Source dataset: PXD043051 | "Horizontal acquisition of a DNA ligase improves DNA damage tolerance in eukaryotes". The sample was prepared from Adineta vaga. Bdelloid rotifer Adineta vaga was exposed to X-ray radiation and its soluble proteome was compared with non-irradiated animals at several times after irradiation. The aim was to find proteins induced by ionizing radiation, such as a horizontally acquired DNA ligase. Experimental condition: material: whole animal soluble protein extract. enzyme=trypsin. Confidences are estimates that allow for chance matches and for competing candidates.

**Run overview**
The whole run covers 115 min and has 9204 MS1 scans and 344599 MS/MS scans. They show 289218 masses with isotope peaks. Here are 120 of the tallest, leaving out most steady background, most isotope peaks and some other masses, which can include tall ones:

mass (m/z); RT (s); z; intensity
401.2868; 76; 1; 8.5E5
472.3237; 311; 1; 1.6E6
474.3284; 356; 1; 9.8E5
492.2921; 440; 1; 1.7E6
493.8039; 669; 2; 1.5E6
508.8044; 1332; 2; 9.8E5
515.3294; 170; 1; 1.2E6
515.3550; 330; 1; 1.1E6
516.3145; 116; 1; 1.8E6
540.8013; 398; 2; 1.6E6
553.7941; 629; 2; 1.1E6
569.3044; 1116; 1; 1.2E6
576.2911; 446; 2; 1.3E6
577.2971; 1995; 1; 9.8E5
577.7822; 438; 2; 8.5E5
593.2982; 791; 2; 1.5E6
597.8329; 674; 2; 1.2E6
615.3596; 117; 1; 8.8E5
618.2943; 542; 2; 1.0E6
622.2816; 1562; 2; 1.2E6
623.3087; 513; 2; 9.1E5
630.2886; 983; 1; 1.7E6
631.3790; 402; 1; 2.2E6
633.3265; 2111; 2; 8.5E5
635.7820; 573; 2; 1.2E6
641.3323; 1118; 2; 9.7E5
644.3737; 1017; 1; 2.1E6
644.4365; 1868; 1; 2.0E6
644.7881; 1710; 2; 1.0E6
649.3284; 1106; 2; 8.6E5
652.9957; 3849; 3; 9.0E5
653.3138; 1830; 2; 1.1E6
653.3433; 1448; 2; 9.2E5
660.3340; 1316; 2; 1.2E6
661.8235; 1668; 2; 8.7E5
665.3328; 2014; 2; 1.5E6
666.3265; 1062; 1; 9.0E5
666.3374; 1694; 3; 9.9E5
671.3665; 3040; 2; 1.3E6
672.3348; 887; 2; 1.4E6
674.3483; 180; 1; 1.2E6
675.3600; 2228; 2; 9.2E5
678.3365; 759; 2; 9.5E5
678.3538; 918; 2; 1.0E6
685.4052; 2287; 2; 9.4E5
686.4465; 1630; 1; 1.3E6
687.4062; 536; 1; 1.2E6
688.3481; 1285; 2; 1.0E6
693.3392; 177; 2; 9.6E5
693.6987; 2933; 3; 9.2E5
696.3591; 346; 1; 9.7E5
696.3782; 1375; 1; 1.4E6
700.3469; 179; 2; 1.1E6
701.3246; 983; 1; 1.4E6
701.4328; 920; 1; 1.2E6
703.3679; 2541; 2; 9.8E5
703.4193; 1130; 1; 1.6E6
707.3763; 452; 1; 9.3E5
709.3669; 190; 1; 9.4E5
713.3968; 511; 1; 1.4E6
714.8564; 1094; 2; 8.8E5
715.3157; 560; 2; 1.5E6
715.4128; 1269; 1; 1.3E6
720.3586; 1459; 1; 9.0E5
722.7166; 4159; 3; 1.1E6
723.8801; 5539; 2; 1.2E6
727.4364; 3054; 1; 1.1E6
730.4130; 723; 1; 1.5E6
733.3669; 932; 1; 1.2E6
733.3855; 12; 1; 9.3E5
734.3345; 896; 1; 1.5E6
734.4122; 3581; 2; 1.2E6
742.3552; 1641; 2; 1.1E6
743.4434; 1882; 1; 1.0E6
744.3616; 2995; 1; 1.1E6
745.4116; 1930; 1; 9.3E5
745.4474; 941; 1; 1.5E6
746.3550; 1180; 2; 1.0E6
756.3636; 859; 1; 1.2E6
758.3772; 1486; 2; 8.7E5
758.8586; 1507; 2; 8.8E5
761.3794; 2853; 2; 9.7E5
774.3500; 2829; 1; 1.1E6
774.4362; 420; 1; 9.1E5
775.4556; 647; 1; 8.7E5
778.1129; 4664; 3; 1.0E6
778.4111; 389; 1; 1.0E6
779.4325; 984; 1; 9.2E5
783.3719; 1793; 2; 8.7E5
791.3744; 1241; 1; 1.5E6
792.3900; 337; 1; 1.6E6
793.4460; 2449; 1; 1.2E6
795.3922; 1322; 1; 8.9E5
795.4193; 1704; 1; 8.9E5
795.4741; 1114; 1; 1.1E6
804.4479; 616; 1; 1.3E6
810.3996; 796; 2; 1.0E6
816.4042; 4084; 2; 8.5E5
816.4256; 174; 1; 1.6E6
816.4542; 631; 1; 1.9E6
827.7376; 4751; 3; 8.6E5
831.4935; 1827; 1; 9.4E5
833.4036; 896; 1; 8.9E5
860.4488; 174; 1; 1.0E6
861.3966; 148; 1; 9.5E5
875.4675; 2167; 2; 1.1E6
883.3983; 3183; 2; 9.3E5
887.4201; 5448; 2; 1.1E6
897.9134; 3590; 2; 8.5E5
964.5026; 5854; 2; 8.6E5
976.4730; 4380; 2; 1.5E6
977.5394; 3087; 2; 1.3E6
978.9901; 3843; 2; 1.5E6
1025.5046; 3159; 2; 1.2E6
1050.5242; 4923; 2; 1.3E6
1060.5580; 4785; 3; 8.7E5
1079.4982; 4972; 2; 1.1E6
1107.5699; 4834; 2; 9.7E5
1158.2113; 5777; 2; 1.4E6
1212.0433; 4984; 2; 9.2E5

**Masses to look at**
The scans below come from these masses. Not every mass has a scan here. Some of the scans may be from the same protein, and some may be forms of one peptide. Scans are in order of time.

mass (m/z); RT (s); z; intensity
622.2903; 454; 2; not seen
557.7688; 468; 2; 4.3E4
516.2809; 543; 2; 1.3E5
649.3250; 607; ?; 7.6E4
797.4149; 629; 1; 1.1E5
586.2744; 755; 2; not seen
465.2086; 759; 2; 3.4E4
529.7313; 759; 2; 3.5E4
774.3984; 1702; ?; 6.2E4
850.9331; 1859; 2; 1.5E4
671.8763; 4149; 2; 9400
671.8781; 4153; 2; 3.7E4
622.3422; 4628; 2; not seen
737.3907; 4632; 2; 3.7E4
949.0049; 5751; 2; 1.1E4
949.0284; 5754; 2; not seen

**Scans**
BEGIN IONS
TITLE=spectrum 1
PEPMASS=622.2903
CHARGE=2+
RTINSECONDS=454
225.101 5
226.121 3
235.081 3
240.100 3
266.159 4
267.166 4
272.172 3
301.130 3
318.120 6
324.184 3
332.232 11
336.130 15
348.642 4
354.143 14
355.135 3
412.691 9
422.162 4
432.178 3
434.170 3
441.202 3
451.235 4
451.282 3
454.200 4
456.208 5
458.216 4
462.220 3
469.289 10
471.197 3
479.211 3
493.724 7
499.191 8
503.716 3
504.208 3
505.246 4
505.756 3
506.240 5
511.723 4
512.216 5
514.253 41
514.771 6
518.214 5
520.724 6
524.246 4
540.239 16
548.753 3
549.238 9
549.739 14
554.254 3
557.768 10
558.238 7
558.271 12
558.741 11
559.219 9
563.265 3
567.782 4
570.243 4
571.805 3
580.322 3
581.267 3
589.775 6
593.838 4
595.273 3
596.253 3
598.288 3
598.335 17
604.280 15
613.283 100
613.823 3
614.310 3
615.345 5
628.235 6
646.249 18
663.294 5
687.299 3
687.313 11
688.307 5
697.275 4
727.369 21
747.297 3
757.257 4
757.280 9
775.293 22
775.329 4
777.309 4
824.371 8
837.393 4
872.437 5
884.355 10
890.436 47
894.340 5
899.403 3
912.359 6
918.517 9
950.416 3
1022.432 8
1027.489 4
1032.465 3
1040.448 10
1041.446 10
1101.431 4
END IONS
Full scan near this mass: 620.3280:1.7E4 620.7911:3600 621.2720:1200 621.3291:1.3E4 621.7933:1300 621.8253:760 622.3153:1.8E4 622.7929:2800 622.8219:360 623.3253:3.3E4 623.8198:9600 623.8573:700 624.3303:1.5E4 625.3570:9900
Fragment annotation:
internal-SH	225.101
internal-HY	301.130
y3	332.232
b3-H2O	336.130
b3	354.143
y4-H2O	451.282
y4	469.289
b4-H2O	499.191
y8-H2O(2+)	505.246
b8-H2O(2+)	511.723
b8-NH3(2+)	512.216
y8(2+)	514.253
b8(2+)	520.724
internal-EEHK	524.246
b9-H2O(2+)	540.239
y9-H2O(2+)	548.753
b9(2+)	549.238
y9(2+)	557.768
y9(2+) iso1	558.271
internal-HYEE	559.219
y5-H2O	580.322
y5	598.335
p-H2O(2+)	613.283
b5-H2O	628.235
b5	646.249
y6	727.369
a6	747.297
b6-H2O	757.280
b6	775.293
y7-H2O	872.437
a7	884.355
y7	890.436
b7-H2O	894.340
b7	912.359
b8-H2O	1022.432
y8	1027.489
b8	1040.448
b8 iso1	1041.446
Rank 1: ESHYEEHKGK (prob. 99%)

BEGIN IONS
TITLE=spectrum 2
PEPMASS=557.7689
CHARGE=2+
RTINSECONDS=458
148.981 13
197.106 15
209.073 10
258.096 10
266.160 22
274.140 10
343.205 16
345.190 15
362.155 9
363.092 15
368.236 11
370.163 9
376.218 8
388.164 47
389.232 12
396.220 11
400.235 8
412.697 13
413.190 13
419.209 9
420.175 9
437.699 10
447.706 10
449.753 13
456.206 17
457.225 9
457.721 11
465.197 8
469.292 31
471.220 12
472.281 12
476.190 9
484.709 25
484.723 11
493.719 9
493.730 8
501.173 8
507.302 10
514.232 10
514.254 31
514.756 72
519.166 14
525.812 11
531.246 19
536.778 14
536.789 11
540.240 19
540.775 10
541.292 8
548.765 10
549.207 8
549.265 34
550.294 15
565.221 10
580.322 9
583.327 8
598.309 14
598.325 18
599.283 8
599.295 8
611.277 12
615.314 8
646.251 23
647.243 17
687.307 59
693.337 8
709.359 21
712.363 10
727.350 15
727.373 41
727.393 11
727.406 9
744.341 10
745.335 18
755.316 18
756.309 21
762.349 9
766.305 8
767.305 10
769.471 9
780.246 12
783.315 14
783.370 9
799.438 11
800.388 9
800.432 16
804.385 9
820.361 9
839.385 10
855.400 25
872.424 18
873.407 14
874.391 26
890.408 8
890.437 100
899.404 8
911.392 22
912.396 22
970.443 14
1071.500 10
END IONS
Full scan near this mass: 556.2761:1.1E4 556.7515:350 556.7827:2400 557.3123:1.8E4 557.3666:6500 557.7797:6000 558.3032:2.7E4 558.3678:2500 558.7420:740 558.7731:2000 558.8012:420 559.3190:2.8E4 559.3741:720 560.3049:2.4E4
Compared with scan 1, the neutral mass is about 129.04 Da lighter. Recurring here: scan 1's y4, y5, y6, y7 and y8(2+). Shifted by that mass, divided by the ion's charge: scan 1's b6 to 646.251 (b5 here), b7 to 783.315 (b6 here), b8 to 911.392 (b7 here), b8(2+) to 456.206 (b7(2+) here), b9(2+) to 484.709 (b8(2+) here).
Fragment annotation:
a2	197.106
b3	388.164
b7(2+)	456.206
y4	469.292
b8(2+)	484.709
y8(2+)	514.254
p-H2O(2+)	548.765
p-NH3(2+)	549.265
y5-H2O	580.322
y5	598.325
b5	646.251
y6-H2O	709.359
y6	727.373
a6	755.316
b6	783.315
y7-H2O	872.424
y7-NH3	873.407
y7	890.437
b7	911.392
b7 iso1	912.396
Rank 1: SHYEEHKGK (prob. 99%)

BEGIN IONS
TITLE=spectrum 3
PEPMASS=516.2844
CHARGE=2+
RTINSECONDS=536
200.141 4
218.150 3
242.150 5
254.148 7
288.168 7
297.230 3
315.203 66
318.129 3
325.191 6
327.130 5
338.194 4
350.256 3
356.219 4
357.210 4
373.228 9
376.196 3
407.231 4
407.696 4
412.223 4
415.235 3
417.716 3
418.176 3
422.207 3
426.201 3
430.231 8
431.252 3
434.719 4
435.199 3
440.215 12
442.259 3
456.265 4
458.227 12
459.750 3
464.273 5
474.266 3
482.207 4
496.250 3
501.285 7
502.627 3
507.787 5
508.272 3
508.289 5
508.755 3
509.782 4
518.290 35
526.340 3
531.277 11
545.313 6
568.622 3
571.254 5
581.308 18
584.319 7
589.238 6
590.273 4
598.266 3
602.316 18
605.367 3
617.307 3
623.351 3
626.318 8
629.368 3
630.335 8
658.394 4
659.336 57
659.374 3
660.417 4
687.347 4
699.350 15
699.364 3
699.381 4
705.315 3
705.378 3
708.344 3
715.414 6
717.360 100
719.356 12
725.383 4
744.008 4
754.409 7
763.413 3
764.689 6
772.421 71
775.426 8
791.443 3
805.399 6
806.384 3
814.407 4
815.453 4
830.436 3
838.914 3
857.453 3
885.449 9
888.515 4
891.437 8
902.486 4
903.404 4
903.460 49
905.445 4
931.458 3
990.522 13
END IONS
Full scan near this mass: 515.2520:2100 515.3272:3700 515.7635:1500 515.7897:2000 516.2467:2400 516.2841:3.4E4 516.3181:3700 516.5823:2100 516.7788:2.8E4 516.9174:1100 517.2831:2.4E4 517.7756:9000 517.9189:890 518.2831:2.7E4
Fragment annotation:
y2-H2O	200.141
y2	218.150
internal-LGA	242.150
y3	315.203
b3	373.228
y4-H2O	412.223
y4	430.231
b9-NH3(2+)	434.719
b5	501.285
y5	531.277
b6-H2O	584.319
y6	602.316
y7	659.336
b7-H2O	699.350
b7	717.360
y8-H2O	754.409
y8	772.421
b8	814.407
a9	857.453
b9	885.449
y9	903.460
Rank 1: KMLGATDPAK (prob. 99%)

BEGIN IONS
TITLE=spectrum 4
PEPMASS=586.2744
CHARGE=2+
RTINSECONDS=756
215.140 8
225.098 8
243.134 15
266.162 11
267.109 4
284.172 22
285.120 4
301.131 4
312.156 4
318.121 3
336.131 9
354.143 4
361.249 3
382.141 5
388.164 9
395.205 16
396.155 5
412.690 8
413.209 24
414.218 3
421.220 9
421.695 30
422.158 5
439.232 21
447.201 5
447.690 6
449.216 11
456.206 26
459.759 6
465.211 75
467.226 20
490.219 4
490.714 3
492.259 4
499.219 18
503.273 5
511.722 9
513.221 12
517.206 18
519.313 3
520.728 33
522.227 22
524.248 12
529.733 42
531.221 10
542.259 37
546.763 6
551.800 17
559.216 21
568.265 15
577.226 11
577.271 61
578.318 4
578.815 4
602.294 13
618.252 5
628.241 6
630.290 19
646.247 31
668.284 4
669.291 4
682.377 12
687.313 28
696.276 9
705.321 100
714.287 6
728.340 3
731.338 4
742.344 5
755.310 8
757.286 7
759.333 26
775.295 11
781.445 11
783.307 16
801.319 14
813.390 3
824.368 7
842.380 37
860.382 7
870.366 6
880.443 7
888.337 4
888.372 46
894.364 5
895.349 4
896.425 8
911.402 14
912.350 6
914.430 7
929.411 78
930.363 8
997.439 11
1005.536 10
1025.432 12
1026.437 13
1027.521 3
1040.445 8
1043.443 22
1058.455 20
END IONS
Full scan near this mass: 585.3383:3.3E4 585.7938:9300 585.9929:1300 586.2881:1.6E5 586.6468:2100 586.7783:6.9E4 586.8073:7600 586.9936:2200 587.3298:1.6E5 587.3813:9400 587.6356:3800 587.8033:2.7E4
Fragment annotation:
a2	215.140
internal-SH	225.098
b2	243.134
y2-H2O	266.162
internal-EH	267.109
y2	284.172
internal-HY	301.131
b3-H2O	312.156
internal-ESH-H2O	336.131
internal-ESH	354.143
internal-SHY	388.164
y3-H2O	395.205
internal-EEH	396.155
y6-H2O(2+)	412.690
y6(2+)	421.695
internal-YEE	422.158
a4	439.232
b4-H2O	449.216
y7-H2O(2+)	456.206
y7(2+)	465.211
b4	467.226
b8(2+)	513.221
internal-ESHY	517.206
y8-H2O(2+)	520.728
y4-H2O	524.248
y8(2+)	529.733
y4	542.259
internal-HYEE	559.216
p-H2O(2+)	577.271
a5	602.294
b5	630.290
y5-H2O	687.313
y5	705.321
a6	731.338
b6	759.333
y6-H2O	824.368
y6	842.380
a7	860.382
b7-H2O	870.366
b7	888.372
y7-H2O	911.402
y7	929.411
a8	997.439
b8	1025.432
b8 iso1	1026.437
y8-H2O	1040.445
y8	1058.455
Rank 1: LESHYEEHK (prob. 99%)

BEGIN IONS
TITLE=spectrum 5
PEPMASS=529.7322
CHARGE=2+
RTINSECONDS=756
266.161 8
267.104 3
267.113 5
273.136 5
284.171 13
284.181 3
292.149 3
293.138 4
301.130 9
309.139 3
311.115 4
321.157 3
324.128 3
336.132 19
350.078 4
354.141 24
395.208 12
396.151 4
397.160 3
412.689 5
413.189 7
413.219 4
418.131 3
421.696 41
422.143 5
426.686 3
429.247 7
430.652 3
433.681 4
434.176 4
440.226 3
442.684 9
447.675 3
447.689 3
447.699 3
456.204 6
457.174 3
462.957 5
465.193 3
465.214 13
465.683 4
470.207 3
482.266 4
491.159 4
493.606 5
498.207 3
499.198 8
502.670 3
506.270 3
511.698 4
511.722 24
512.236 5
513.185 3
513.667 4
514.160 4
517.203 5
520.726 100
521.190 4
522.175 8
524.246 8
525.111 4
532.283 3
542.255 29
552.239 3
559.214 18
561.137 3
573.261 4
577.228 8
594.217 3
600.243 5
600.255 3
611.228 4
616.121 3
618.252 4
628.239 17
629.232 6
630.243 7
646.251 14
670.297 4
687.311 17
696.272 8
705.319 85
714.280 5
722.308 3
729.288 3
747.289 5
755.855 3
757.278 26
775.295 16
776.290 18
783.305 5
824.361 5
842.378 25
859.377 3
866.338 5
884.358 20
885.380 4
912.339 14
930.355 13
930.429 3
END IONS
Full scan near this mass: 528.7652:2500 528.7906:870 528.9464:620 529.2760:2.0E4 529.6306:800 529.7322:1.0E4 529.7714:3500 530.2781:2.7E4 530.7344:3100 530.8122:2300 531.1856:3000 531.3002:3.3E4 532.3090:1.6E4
Relative to scan 4, this peptide measures about 113.08 Da lighter. Shared peaks include scan 4's y2, y4, y5, y6, y6(2+) and y7(2+). Moved by the same mass: that scan's b4 to 354.141 (b3 here), b5 to 517.203 (b4 here), b6 to 646.251 (b5 here), b7 to 775.295 (b6 here), b8 to 912.339 (b7 here).
Fragment annotation:
y2-H2O	266.161
internal-HY-CO	273.136
y2	284.171
internal-HY	301.130
b3-H2O	336.132
b3	354.141
y3-H2O	395.208
internal-EEH	396.151
y6-H2O(2+)	412.689
y3	413.219
y6(2+)	421.696
b7-H2O(2+)	447.675
y7-H2O(2+)	456.204
y7(2+)	465.214
b4-H2O	499.198
b4	517.203
p-H2O(2+)	520.726
y4-H2O	524.246
y4	542.255
internal-HYEE	559.214
a5	618.252
b5-H2O	628.239
b5	646.251
y5-H2O	687.311
y5	705.319
a6	747.289
b6-H2O	757.278
b6	775.295
y6-H2O	824.361
y6	842.378
a7	884.358
b7	912.339
Rank 1: ESHYEEHK (prob. 99%)

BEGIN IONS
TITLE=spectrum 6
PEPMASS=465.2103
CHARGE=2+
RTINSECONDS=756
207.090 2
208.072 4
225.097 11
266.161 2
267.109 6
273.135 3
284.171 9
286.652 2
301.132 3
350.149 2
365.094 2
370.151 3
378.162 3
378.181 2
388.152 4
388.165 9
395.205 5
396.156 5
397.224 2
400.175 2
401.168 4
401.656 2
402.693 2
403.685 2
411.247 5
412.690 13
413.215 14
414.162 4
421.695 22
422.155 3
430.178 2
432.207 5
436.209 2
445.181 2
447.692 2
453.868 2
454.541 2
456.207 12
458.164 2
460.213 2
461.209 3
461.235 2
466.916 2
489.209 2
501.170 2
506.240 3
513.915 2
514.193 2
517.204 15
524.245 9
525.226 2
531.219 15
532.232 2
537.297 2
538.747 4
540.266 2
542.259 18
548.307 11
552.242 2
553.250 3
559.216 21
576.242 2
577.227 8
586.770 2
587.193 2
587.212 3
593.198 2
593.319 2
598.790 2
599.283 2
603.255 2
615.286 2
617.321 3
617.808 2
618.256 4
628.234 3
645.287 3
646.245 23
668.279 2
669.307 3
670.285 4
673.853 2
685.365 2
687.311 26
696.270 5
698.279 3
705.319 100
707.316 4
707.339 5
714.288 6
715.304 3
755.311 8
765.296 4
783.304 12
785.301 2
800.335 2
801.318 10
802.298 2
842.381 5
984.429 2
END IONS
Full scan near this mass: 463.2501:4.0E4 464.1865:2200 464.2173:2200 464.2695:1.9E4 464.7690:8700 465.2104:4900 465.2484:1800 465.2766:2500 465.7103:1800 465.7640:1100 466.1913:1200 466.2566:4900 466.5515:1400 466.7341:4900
Compared with scan 5, this peptide measures about 129.04 Da lighter. The two peak together, so the shorter may have broken off the longer in the ion source. Recurring here: that scan's y2, y3, y4, y5, y6 and y6(2+). Shifted by that mass: scan 5's b3 to 225.097 (b2 here), b4 to 388.165 (b3 here), b5 to 517.204 (b4 here), b6 to 646.245 (b5 here), b7 to 783.304 (b6 here).
Fragment annotation:
b2-H2O	207.090
b2	225.097
y2-H2O	266.161
internal-EH	267.109
internal-HY-CO	273.135
y2	284.171
internal-HY	301.132
b3-H2O	370.151
b3	388.165
y3-H2O	395.205
y6-H2O(2+)	412.690
y3	413.215
y6(2+)	421.695
internal-YEE	422.155
p-H2O(2+)	456.207
a4	489.209
b4	517.204
y4-H2O	524.245
y4-NH3	525.226
y4	542.259
internal-HYEE	559.216
a5	618.256
b5-H2O	628.234
b5	646.245
y5-H2O	687.311
y5	705.319
a6	755.311
b6-H2O	765.296
b6	783.304
y6	842.381
Rank 1: SHYEEHK (prob. 99%)

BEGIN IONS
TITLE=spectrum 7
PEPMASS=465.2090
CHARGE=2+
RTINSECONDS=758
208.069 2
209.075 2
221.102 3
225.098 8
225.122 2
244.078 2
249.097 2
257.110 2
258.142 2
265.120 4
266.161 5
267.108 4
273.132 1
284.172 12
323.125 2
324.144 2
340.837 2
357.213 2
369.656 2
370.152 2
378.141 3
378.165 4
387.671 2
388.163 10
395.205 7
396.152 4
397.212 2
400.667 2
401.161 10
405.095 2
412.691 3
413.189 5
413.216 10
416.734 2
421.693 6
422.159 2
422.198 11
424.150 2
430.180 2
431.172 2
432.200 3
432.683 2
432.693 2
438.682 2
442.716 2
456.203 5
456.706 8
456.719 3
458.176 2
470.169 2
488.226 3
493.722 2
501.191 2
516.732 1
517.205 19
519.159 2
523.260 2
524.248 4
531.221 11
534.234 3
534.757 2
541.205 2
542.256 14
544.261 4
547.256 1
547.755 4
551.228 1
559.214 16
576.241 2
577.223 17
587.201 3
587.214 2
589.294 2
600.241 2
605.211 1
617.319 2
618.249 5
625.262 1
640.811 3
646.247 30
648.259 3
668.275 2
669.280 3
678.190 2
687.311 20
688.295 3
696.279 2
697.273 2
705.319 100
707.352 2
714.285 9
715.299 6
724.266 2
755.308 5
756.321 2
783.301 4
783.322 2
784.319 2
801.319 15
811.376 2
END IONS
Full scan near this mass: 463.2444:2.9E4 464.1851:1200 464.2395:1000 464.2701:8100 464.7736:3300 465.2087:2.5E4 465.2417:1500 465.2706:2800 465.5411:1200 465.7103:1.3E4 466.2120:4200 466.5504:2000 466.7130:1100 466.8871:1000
Same precursor as scan 6 and at about the same time. Shared peaks include scan 6's b4, b5, b6, y2, y3, y4, y5 and y6(2+).
Fragment annotation:
b2	225.098
internal-EH-H2O	249.097
y2-H2O	266.161
internal-EH	267.108
y2	284.172
b3-H2O	370.152
internal-EEH-H2O	378.141
b3	388.163
y3-H2O	395.205
internal-EEH	396.152
y6-H2O(2+)	412.691
y3	413.216
y6(2+)	421.693
internal-YEE	422.159
p-H2O(2+)	456.203
b4	517.205
y4-H2O	524.248
y4	542.256
internal-HYEE	559.214
a5	618.249
b5	646.247
y5-H2O	687.311
y5-NH3	688.295
y5	705.319
a6	755.308
b6	783.301
Rank 1: SHYEEHK (prob. 99%)

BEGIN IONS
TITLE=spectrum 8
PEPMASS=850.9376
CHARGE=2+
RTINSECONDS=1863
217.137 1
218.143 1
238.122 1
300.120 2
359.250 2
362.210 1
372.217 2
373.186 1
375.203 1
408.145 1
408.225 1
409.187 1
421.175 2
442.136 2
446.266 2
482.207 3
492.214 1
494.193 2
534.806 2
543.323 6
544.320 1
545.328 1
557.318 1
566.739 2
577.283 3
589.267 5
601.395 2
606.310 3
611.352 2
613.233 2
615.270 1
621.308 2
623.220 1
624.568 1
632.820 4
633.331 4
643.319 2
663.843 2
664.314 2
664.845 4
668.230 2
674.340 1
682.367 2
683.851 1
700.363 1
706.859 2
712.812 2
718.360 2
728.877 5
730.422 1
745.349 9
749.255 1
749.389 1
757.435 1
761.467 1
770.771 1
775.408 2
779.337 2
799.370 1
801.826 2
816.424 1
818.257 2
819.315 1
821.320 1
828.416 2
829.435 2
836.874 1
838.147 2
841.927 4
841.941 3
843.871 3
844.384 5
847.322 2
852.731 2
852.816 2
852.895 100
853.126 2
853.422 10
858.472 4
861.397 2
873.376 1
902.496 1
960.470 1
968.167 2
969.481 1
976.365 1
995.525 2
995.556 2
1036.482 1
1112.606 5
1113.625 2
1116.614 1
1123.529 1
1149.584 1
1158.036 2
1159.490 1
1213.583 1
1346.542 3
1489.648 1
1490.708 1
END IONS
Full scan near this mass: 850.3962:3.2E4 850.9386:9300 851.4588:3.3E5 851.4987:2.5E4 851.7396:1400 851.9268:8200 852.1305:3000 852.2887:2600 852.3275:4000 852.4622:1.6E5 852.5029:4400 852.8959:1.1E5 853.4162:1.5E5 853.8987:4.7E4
Fragment annotation:
a2	217.137
y3-NH3	372.217
b4	373.186
y4	446.266
y5	543.323
b6	589.267
y12(2+)	664.845
y13(2+)	700.363
y14(2+)	728.877
p-H2O(2+)	841.927
y10	1112.606
Rank 1: MLGATDPAK[Carbamidomethyl]SEPGTIR (prob. 20%); MLGATDPAKSE[Carbamidomethyl]PGTIR (prob. 20%)
The doubt is over which residue is modified.

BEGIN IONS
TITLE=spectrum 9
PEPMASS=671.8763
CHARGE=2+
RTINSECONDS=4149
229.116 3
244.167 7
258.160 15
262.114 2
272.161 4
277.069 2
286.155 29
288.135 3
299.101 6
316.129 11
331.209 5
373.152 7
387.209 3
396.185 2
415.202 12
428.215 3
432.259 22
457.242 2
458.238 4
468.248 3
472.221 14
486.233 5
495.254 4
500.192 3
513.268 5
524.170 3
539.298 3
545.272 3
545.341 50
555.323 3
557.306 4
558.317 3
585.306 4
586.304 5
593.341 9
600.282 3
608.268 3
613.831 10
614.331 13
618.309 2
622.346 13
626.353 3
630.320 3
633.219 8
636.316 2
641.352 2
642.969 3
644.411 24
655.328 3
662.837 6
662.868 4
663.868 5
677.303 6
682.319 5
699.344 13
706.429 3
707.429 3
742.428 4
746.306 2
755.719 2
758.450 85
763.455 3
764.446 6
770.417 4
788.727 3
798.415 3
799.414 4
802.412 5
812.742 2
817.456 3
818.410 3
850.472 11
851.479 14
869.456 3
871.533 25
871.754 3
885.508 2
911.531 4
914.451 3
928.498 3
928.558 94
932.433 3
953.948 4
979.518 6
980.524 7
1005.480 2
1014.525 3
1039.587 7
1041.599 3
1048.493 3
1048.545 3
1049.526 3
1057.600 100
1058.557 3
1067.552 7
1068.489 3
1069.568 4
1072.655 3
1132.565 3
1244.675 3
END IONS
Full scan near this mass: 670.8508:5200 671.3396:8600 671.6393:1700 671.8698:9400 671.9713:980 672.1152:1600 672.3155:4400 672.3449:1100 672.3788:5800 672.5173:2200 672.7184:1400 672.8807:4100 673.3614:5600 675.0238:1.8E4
Fragment annotation:
a2	258.160
b2	286.155
internal-WE-CO	288.135
internal-WE	316.129
y3	331.209
internal-WEG	373.152
a3	387.209
b3	415.202
y4	432.259
b4	472.221
internal-WEGL	486.233
y5	545.341
a5	557.306
b5	585.306
y11-NH3(2+)	613.831
y11-NH3(2+) iso1	614.331
y11(2+)	622.346
y6	644.411
p-H2O(2+)	662.868
b6-NH3	682.319
b6	699.344
y7	758.450
a7	770.417
b7	798.415
y8	871.533
y9-NH3	911.531
y9	928.558
y10-H2O	1039.587
y10	1057.600
Rank 1: VWEGLNVITVGR (prob. 99%)

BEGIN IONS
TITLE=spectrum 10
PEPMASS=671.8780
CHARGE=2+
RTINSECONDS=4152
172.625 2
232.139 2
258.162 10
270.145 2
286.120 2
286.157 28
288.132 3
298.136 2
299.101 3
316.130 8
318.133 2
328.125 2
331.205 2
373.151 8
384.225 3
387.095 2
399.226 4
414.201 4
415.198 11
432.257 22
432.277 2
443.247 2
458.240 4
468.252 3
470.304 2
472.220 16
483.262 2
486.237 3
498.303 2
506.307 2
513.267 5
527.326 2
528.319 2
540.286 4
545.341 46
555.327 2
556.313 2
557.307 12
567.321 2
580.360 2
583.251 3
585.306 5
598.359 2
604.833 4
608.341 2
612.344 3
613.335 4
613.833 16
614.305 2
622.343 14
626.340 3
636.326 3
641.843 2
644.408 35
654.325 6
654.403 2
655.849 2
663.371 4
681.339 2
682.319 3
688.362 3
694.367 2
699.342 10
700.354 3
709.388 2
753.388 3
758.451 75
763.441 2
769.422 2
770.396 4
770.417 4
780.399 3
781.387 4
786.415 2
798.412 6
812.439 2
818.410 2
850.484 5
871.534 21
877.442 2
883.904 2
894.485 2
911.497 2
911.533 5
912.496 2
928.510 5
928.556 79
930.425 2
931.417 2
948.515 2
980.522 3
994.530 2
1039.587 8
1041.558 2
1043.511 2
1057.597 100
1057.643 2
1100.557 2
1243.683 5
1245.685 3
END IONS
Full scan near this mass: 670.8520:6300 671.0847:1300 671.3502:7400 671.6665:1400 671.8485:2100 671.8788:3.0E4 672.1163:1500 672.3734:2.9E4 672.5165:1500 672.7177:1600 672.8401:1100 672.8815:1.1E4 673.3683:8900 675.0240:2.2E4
The same precursor as scan 9 and at about the same time. Recurring here: that scan's y4, y5, y6, y7, y8, y9, y10 and y11(2+).
Fragment annotation:
y2	232.139
a2	258.162
b2	286.157
internal-WE-CO	288.132
internal-WE	316.130
y3	331.205
internal-WEG	373.151
internal-GLNV	384.225
internal-EGLN	414.201
b3	415.198
y4	432.257
b4	472.220
internal-WEGL	486.237
y5-H2O	527.326
y5-NH3	528.319
y5	545.341
a5	557.307
b5	585.306
y11-H2O(2+)	613.335
y11-NH3(2+)	613.833
y11(2+)	622.343
y6	644.408
p-NH3(2+)	663.371
b6-H2O	681.339
b6-NH3	682.319
b6	699.342
y7	758.451
a7	770.417
b7-H2O	780.399
b7-NH3	781.387
b7	798.412
y8	871.534
b8	911.497
y9-NH3	911.533
b8 iso1	912.496
y9	928.556
b9-H2O	994.530
y10-H2O	1039.587
y10	1057.597
y11	1243.683
Rank 1: VWEGLNVITVGR (prob. 99%)

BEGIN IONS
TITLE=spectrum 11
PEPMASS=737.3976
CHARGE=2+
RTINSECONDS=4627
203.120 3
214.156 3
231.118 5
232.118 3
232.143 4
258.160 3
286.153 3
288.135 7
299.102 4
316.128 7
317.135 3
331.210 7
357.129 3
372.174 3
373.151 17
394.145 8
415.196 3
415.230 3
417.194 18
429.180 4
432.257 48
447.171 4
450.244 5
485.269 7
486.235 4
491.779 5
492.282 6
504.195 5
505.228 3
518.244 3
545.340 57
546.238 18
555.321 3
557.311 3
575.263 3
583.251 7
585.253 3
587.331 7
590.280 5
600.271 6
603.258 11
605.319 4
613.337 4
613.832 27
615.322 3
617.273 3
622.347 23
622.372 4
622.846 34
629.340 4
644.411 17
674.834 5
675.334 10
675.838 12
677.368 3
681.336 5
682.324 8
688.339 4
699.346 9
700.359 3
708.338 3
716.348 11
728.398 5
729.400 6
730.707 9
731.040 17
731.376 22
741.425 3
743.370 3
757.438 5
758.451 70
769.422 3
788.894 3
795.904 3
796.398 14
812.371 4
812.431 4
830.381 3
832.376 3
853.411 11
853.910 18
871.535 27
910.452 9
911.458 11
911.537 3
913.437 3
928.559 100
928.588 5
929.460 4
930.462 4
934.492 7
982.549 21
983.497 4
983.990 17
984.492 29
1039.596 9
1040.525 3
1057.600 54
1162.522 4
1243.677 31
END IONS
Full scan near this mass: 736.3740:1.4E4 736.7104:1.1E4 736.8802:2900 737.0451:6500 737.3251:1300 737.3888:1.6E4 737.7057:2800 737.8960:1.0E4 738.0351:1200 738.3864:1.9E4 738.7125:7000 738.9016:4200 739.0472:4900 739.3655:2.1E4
Against scan 10, this peptide measures about 131.04 Da heavier. The peaks in common include that scan's y5, y6, y7, y8, y9, y10, y11 and y11(2+). Moved by the same mass: scan 10's b2 to 417.194 (b3 here), b3 to 546.238 (b4 here), b4 to 603.258 (b5 here), b5 to 716.348 (b6 here), b6 to 830.381 (b7 here).
Fragment annotation:
a2	203.120
b2	231.118
y2	232.143
internal-VW-CO	258.160
internal-VW	286.153
internal-WE-CO	288.135
internal-WE	316.128
y3	331.210
internal-WEG	373.151
internal-VWE	415.196
y4-NH3	415.230
b3	417.194
y4	432.257
internal-WEGL	486.235
a4	518.244
y5	545.340
b4	546.238
a5	575.263
b5-H2O	585.253
b5	603.258
y11-H2O(2+)	613.337
y11-NH3(2+)	613.832
y11(2+)	622.347
y11(2+) iso1	622.846
y6	644.411
b6	716.348
p-H2O(2+)	728.398
y7-NH3	741.425
y7	758.451
b7-H2O	812.371
b7	830.381
y8	871.535
b8-H2O	911.458
y9-NH3	911.537
y9	928.559
b8	929.460
b8 iso1	930.462
y10-H2O	1039.596
y10	1057.600
y11	1243.677
Rank 1: MVWEGLNVITVGR (prob. 99%)

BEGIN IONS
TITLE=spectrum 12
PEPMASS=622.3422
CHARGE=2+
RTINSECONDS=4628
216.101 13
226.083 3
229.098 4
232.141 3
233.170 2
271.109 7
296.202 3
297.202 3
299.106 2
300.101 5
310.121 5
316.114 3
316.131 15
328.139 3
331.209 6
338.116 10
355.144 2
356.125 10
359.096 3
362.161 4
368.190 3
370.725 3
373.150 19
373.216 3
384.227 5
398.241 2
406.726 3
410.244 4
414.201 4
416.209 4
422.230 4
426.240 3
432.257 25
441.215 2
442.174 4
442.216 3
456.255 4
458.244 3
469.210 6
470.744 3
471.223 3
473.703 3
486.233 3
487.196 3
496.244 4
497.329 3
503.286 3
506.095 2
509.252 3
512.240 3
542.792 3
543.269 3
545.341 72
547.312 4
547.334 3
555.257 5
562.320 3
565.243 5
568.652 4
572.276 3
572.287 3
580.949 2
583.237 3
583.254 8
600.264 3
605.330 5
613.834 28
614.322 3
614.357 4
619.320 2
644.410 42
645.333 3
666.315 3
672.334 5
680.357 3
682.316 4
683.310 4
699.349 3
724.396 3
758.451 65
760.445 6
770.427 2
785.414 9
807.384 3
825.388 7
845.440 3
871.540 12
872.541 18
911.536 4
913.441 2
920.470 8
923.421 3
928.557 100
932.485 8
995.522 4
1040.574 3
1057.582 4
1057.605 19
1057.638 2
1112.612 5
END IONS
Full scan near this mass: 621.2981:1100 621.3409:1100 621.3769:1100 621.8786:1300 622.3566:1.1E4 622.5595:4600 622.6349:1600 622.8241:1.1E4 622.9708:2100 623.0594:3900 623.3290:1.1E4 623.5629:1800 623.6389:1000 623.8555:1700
Relative to scan 9, this peptide measures about 99.07 Da lighter. Shared peaks include scan 9's y3, y4, y5, y6, y7, y8, y9 and y10. Shifted by that mass: that scan's b3 to 316.131 (b2 here), b4 to 373.150 (b3 here), b5 to 486.233 (b4 here), b7 to 699.349 (b6 here).
Fragment annotation:
y2	232.141
b2	316.131
y3	331.209
b3-H2O	355.144
y7-H2O(2+)	370.725
b3	373.150
internal-GLNV	384.227
internal-EGLN	414.201
y4	432.257
a4	458.244
b4	486.233
y5	545.341
b5-NH3	583.254
p-NH3(2+)	613.834
y6	644.410
b6-NH3	682.316
b6	699.349
y7	758.451
y8	871.540
y9-NH3	911.536
y9	928.557
b9-NH3	995.522
y10-NH3	1040.574
y10	1057.605
Rank 1: WEGLNVITVGR (prob. 99%)

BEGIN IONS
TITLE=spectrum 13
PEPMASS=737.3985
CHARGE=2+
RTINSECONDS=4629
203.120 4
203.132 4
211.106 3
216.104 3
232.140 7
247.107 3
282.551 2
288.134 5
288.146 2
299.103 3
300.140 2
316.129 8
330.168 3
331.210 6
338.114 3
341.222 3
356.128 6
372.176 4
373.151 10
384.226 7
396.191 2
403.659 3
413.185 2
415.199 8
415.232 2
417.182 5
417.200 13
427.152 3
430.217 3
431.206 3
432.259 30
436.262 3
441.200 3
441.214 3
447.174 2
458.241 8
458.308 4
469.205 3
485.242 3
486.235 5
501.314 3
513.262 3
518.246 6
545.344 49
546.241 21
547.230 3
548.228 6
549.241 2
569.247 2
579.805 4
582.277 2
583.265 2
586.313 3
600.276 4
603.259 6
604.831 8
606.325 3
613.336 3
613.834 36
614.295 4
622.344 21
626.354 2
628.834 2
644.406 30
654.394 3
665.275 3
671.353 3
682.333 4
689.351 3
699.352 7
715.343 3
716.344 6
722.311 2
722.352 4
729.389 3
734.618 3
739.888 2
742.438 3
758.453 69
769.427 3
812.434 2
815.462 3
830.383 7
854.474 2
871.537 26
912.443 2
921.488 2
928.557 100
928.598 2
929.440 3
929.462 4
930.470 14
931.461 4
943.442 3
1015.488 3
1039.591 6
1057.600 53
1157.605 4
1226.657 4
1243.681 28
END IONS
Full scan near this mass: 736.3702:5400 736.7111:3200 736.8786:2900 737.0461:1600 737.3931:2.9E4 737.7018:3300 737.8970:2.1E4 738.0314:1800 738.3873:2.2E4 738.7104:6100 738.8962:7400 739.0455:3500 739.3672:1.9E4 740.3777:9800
Same precursor as scan 11 and at about the same time. The peaks in common include that scan's y5, y6, y7, y8, y9, y10, y11 and y11(2+).
Fragment annotation:
a2	203.120
y2	232.140
internal-WE-CO	288.134
internal-WE	316.129
y3	331.210
internal-WEG	373.151
internal-GLNV	384.226
internal-VWE	415.199
y4-NH3	415.232
b3	417.200
y4	432.259
internal-WEGL	486.235
a4	518.246
y5	545.344
b4	546.241
b5	603.259
y11-H2O(2+)	613.336
y11-NH3(2+)	613.834
y11(2+)	622.344
y6	644.406
b6	716.344
y7	758.453
b7	830.383
y8	871.537
y9	928.557
b8	929.462
y10-H2O	1039.591
y10	1057.600
y11-NH3	1226.657
y11	1243.681
Rank 1: MVWEGLNVITVGR (prob. 99%)

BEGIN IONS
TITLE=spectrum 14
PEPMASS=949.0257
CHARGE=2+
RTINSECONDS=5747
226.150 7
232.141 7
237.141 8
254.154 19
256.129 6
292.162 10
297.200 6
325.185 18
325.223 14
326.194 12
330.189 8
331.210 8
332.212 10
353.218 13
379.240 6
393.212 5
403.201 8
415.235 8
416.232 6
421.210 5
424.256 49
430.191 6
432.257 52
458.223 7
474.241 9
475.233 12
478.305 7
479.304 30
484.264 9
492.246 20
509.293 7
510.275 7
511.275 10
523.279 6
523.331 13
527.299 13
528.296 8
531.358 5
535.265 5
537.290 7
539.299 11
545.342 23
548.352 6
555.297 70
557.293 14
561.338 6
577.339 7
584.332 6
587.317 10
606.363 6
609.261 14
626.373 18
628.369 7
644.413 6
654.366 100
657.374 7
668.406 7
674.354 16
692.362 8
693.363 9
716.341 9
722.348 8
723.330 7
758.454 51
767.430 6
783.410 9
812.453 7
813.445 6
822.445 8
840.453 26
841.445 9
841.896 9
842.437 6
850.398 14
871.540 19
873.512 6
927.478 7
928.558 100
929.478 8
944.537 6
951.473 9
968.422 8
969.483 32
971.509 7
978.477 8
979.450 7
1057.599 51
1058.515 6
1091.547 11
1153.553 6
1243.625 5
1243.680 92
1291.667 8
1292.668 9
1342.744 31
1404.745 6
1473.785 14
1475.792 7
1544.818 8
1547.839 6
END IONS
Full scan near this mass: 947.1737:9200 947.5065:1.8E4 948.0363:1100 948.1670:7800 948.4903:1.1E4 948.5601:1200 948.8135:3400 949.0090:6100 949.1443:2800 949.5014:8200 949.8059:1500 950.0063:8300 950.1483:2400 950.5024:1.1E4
Relative to scan 13, the neutral mass is about 423.25 Da heavier. Shared peaks include that scan's y4, y5, y6, y7, y8, y9, y10 and y11. Shifted by that mass: scan 13's b3 to 840.453 (b8 here), b4 to 969.483 (b9 here).
Fragment annotation:
y2	232.141
b3	254.154
a4	325.223
y3	331.210
b4	353.218
y4-NH3	415.235
b5	424.256
y4	432.257
a6	527.299
b6-H2O	537.290
y5	545.342
b6	555.297
a7	626.373
y6	644.413
b7	654.366
y7	758.454
a8	812.453
y15-H2O(2+)	813.445
y15(2+)	822.445
b8	840.453
y8	871.540
y9	928.558
b9-H2O	951.473
b9	969.483
y10	1057.599
y11	1243.680
y12	1342.744
y13	1473.785
y14	1544.818
Rank 1: GPVVAMVWEGLNVITVGR (prob. 99%)

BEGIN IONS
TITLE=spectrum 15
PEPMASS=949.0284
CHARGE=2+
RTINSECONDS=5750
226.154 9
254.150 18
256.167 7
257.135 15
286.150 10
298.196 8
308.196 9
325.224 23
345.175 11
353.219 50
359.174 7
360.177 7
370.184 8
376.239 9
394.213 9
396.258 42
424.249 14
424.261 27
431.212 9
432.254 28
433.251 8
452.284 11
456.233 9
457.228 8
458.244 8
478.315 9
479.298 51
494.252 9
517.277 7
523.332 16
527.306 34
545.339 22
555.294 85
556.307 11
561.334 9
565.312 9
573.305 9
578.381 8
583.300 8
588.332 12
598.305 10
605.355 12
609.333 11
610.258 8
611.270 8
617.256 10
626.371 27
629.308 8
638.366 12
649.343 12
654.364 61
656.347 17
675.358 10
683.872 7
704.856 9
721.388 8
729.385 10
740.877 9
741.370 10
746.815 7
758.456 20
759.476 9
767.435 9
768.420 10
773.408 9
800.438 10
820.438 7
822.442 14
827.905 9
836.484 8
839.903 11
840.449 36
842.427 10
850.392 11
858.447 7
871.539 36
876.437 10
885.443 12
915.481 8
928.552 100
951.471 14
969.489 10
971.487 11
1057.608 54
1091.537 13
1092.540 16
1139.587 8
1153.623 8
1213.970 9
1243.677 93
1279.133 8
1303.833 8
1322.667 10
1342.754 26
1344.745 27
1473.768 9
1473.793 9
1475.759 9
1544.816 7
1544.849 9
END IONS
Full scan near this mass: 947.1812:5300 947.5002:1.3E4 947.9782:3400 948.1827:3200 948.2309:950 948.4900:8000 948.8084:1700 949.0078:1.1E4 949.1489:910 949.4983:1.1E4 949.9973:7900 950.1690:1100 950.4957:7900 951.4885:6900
The same precursor as scan 14 and at about the same time. Shared peaks include scan 14's y8, y9, y10, y11, y12, y13, y14 and y15(2+).
Fragment annotation:
a3	226.154
b3	254.150
a4	325.224
b4	353.219
a5	396.258
b5	424.261
y4	432.254
y5	545.339
b6	555.294
a7	626.371
b7	654.364
y7	758.456
y15(2+)	822.442
b8	840.449
y8	871.539
y9	928.552
b9-H2O	951.471
b9	969.489
y10	1057.608
b11	1139.587
y11	1243.677
y12	1342.754
y13	1473.793
y14	1544.816
Rank 1: GPVVAMVWEGLNVITVGR (prob. 98%)

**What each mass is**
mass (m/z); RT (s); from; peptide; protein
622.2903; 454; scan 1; ESHYEEHKGK; nucleoside-diphosphate kinase (A0A813MC95)
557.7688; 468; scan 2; SHYEEHKGK; nucleoside-diphosphate kinase (A0A813MC95)
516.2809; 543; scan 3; KMLGATDPAK; nucleoside-diphosphate kinase (A0A813MC95)
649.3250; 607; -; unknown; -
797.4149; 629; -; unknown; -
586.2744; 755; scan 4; LESHYEEHK; nucleoside-diphosphate kinase (A0A813MC95)
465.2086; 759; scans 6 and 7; SHYEEHK; nucleoside-diphosphate kinase (A0A813MC95)
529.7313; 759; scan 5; ESHYEEHK; nucleoside-diphosphate kinase (A0A813MC95)
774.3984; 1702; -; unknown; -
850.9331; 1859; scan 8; MLGATDPAK[Carbamidomethyl]SEPGTIR (only a guess); nucleoside-diphosphate kinase (A0A813MC95), if the peptide is right
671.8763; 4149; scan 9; VWEGLNVITVGR; nucleoside-diphosphate kinase (A0A813MC95)
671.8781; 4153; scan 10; VWEGLNVITVGR; nucleoside-diphosphate kinase (A0A813MC95)
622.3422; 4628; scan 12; WEGLNVITVGR; nucleoside-diphosphate kinase (A0A813MC95)
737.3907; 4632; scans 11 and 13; MVWEGLNVITVGR; nucleoside-diphosphate kinase (A0A813MC95)
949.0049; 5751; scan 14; GPVVAMVWEGLNVITVGR; nucleoside-diphosphate kinase (A0A813MC95)
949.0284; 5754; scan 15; GPVVAMVWEGLNVITVGR; nucleoside-diphosphate kinase (A0A813MC95)

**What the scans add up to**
- Scans 1, 2, 3, 4, 5, 6, 7, 9, 10, 11, 12, 13, 14 and 15: 10 peptides of nucleoside-diphosphate kinase (EDS130_LOCUS83, A0A813MC95, Adineta ricciae). These scans cover residues 359-369 and 382-409 of its 463 residues. Scan 8 may belong here too.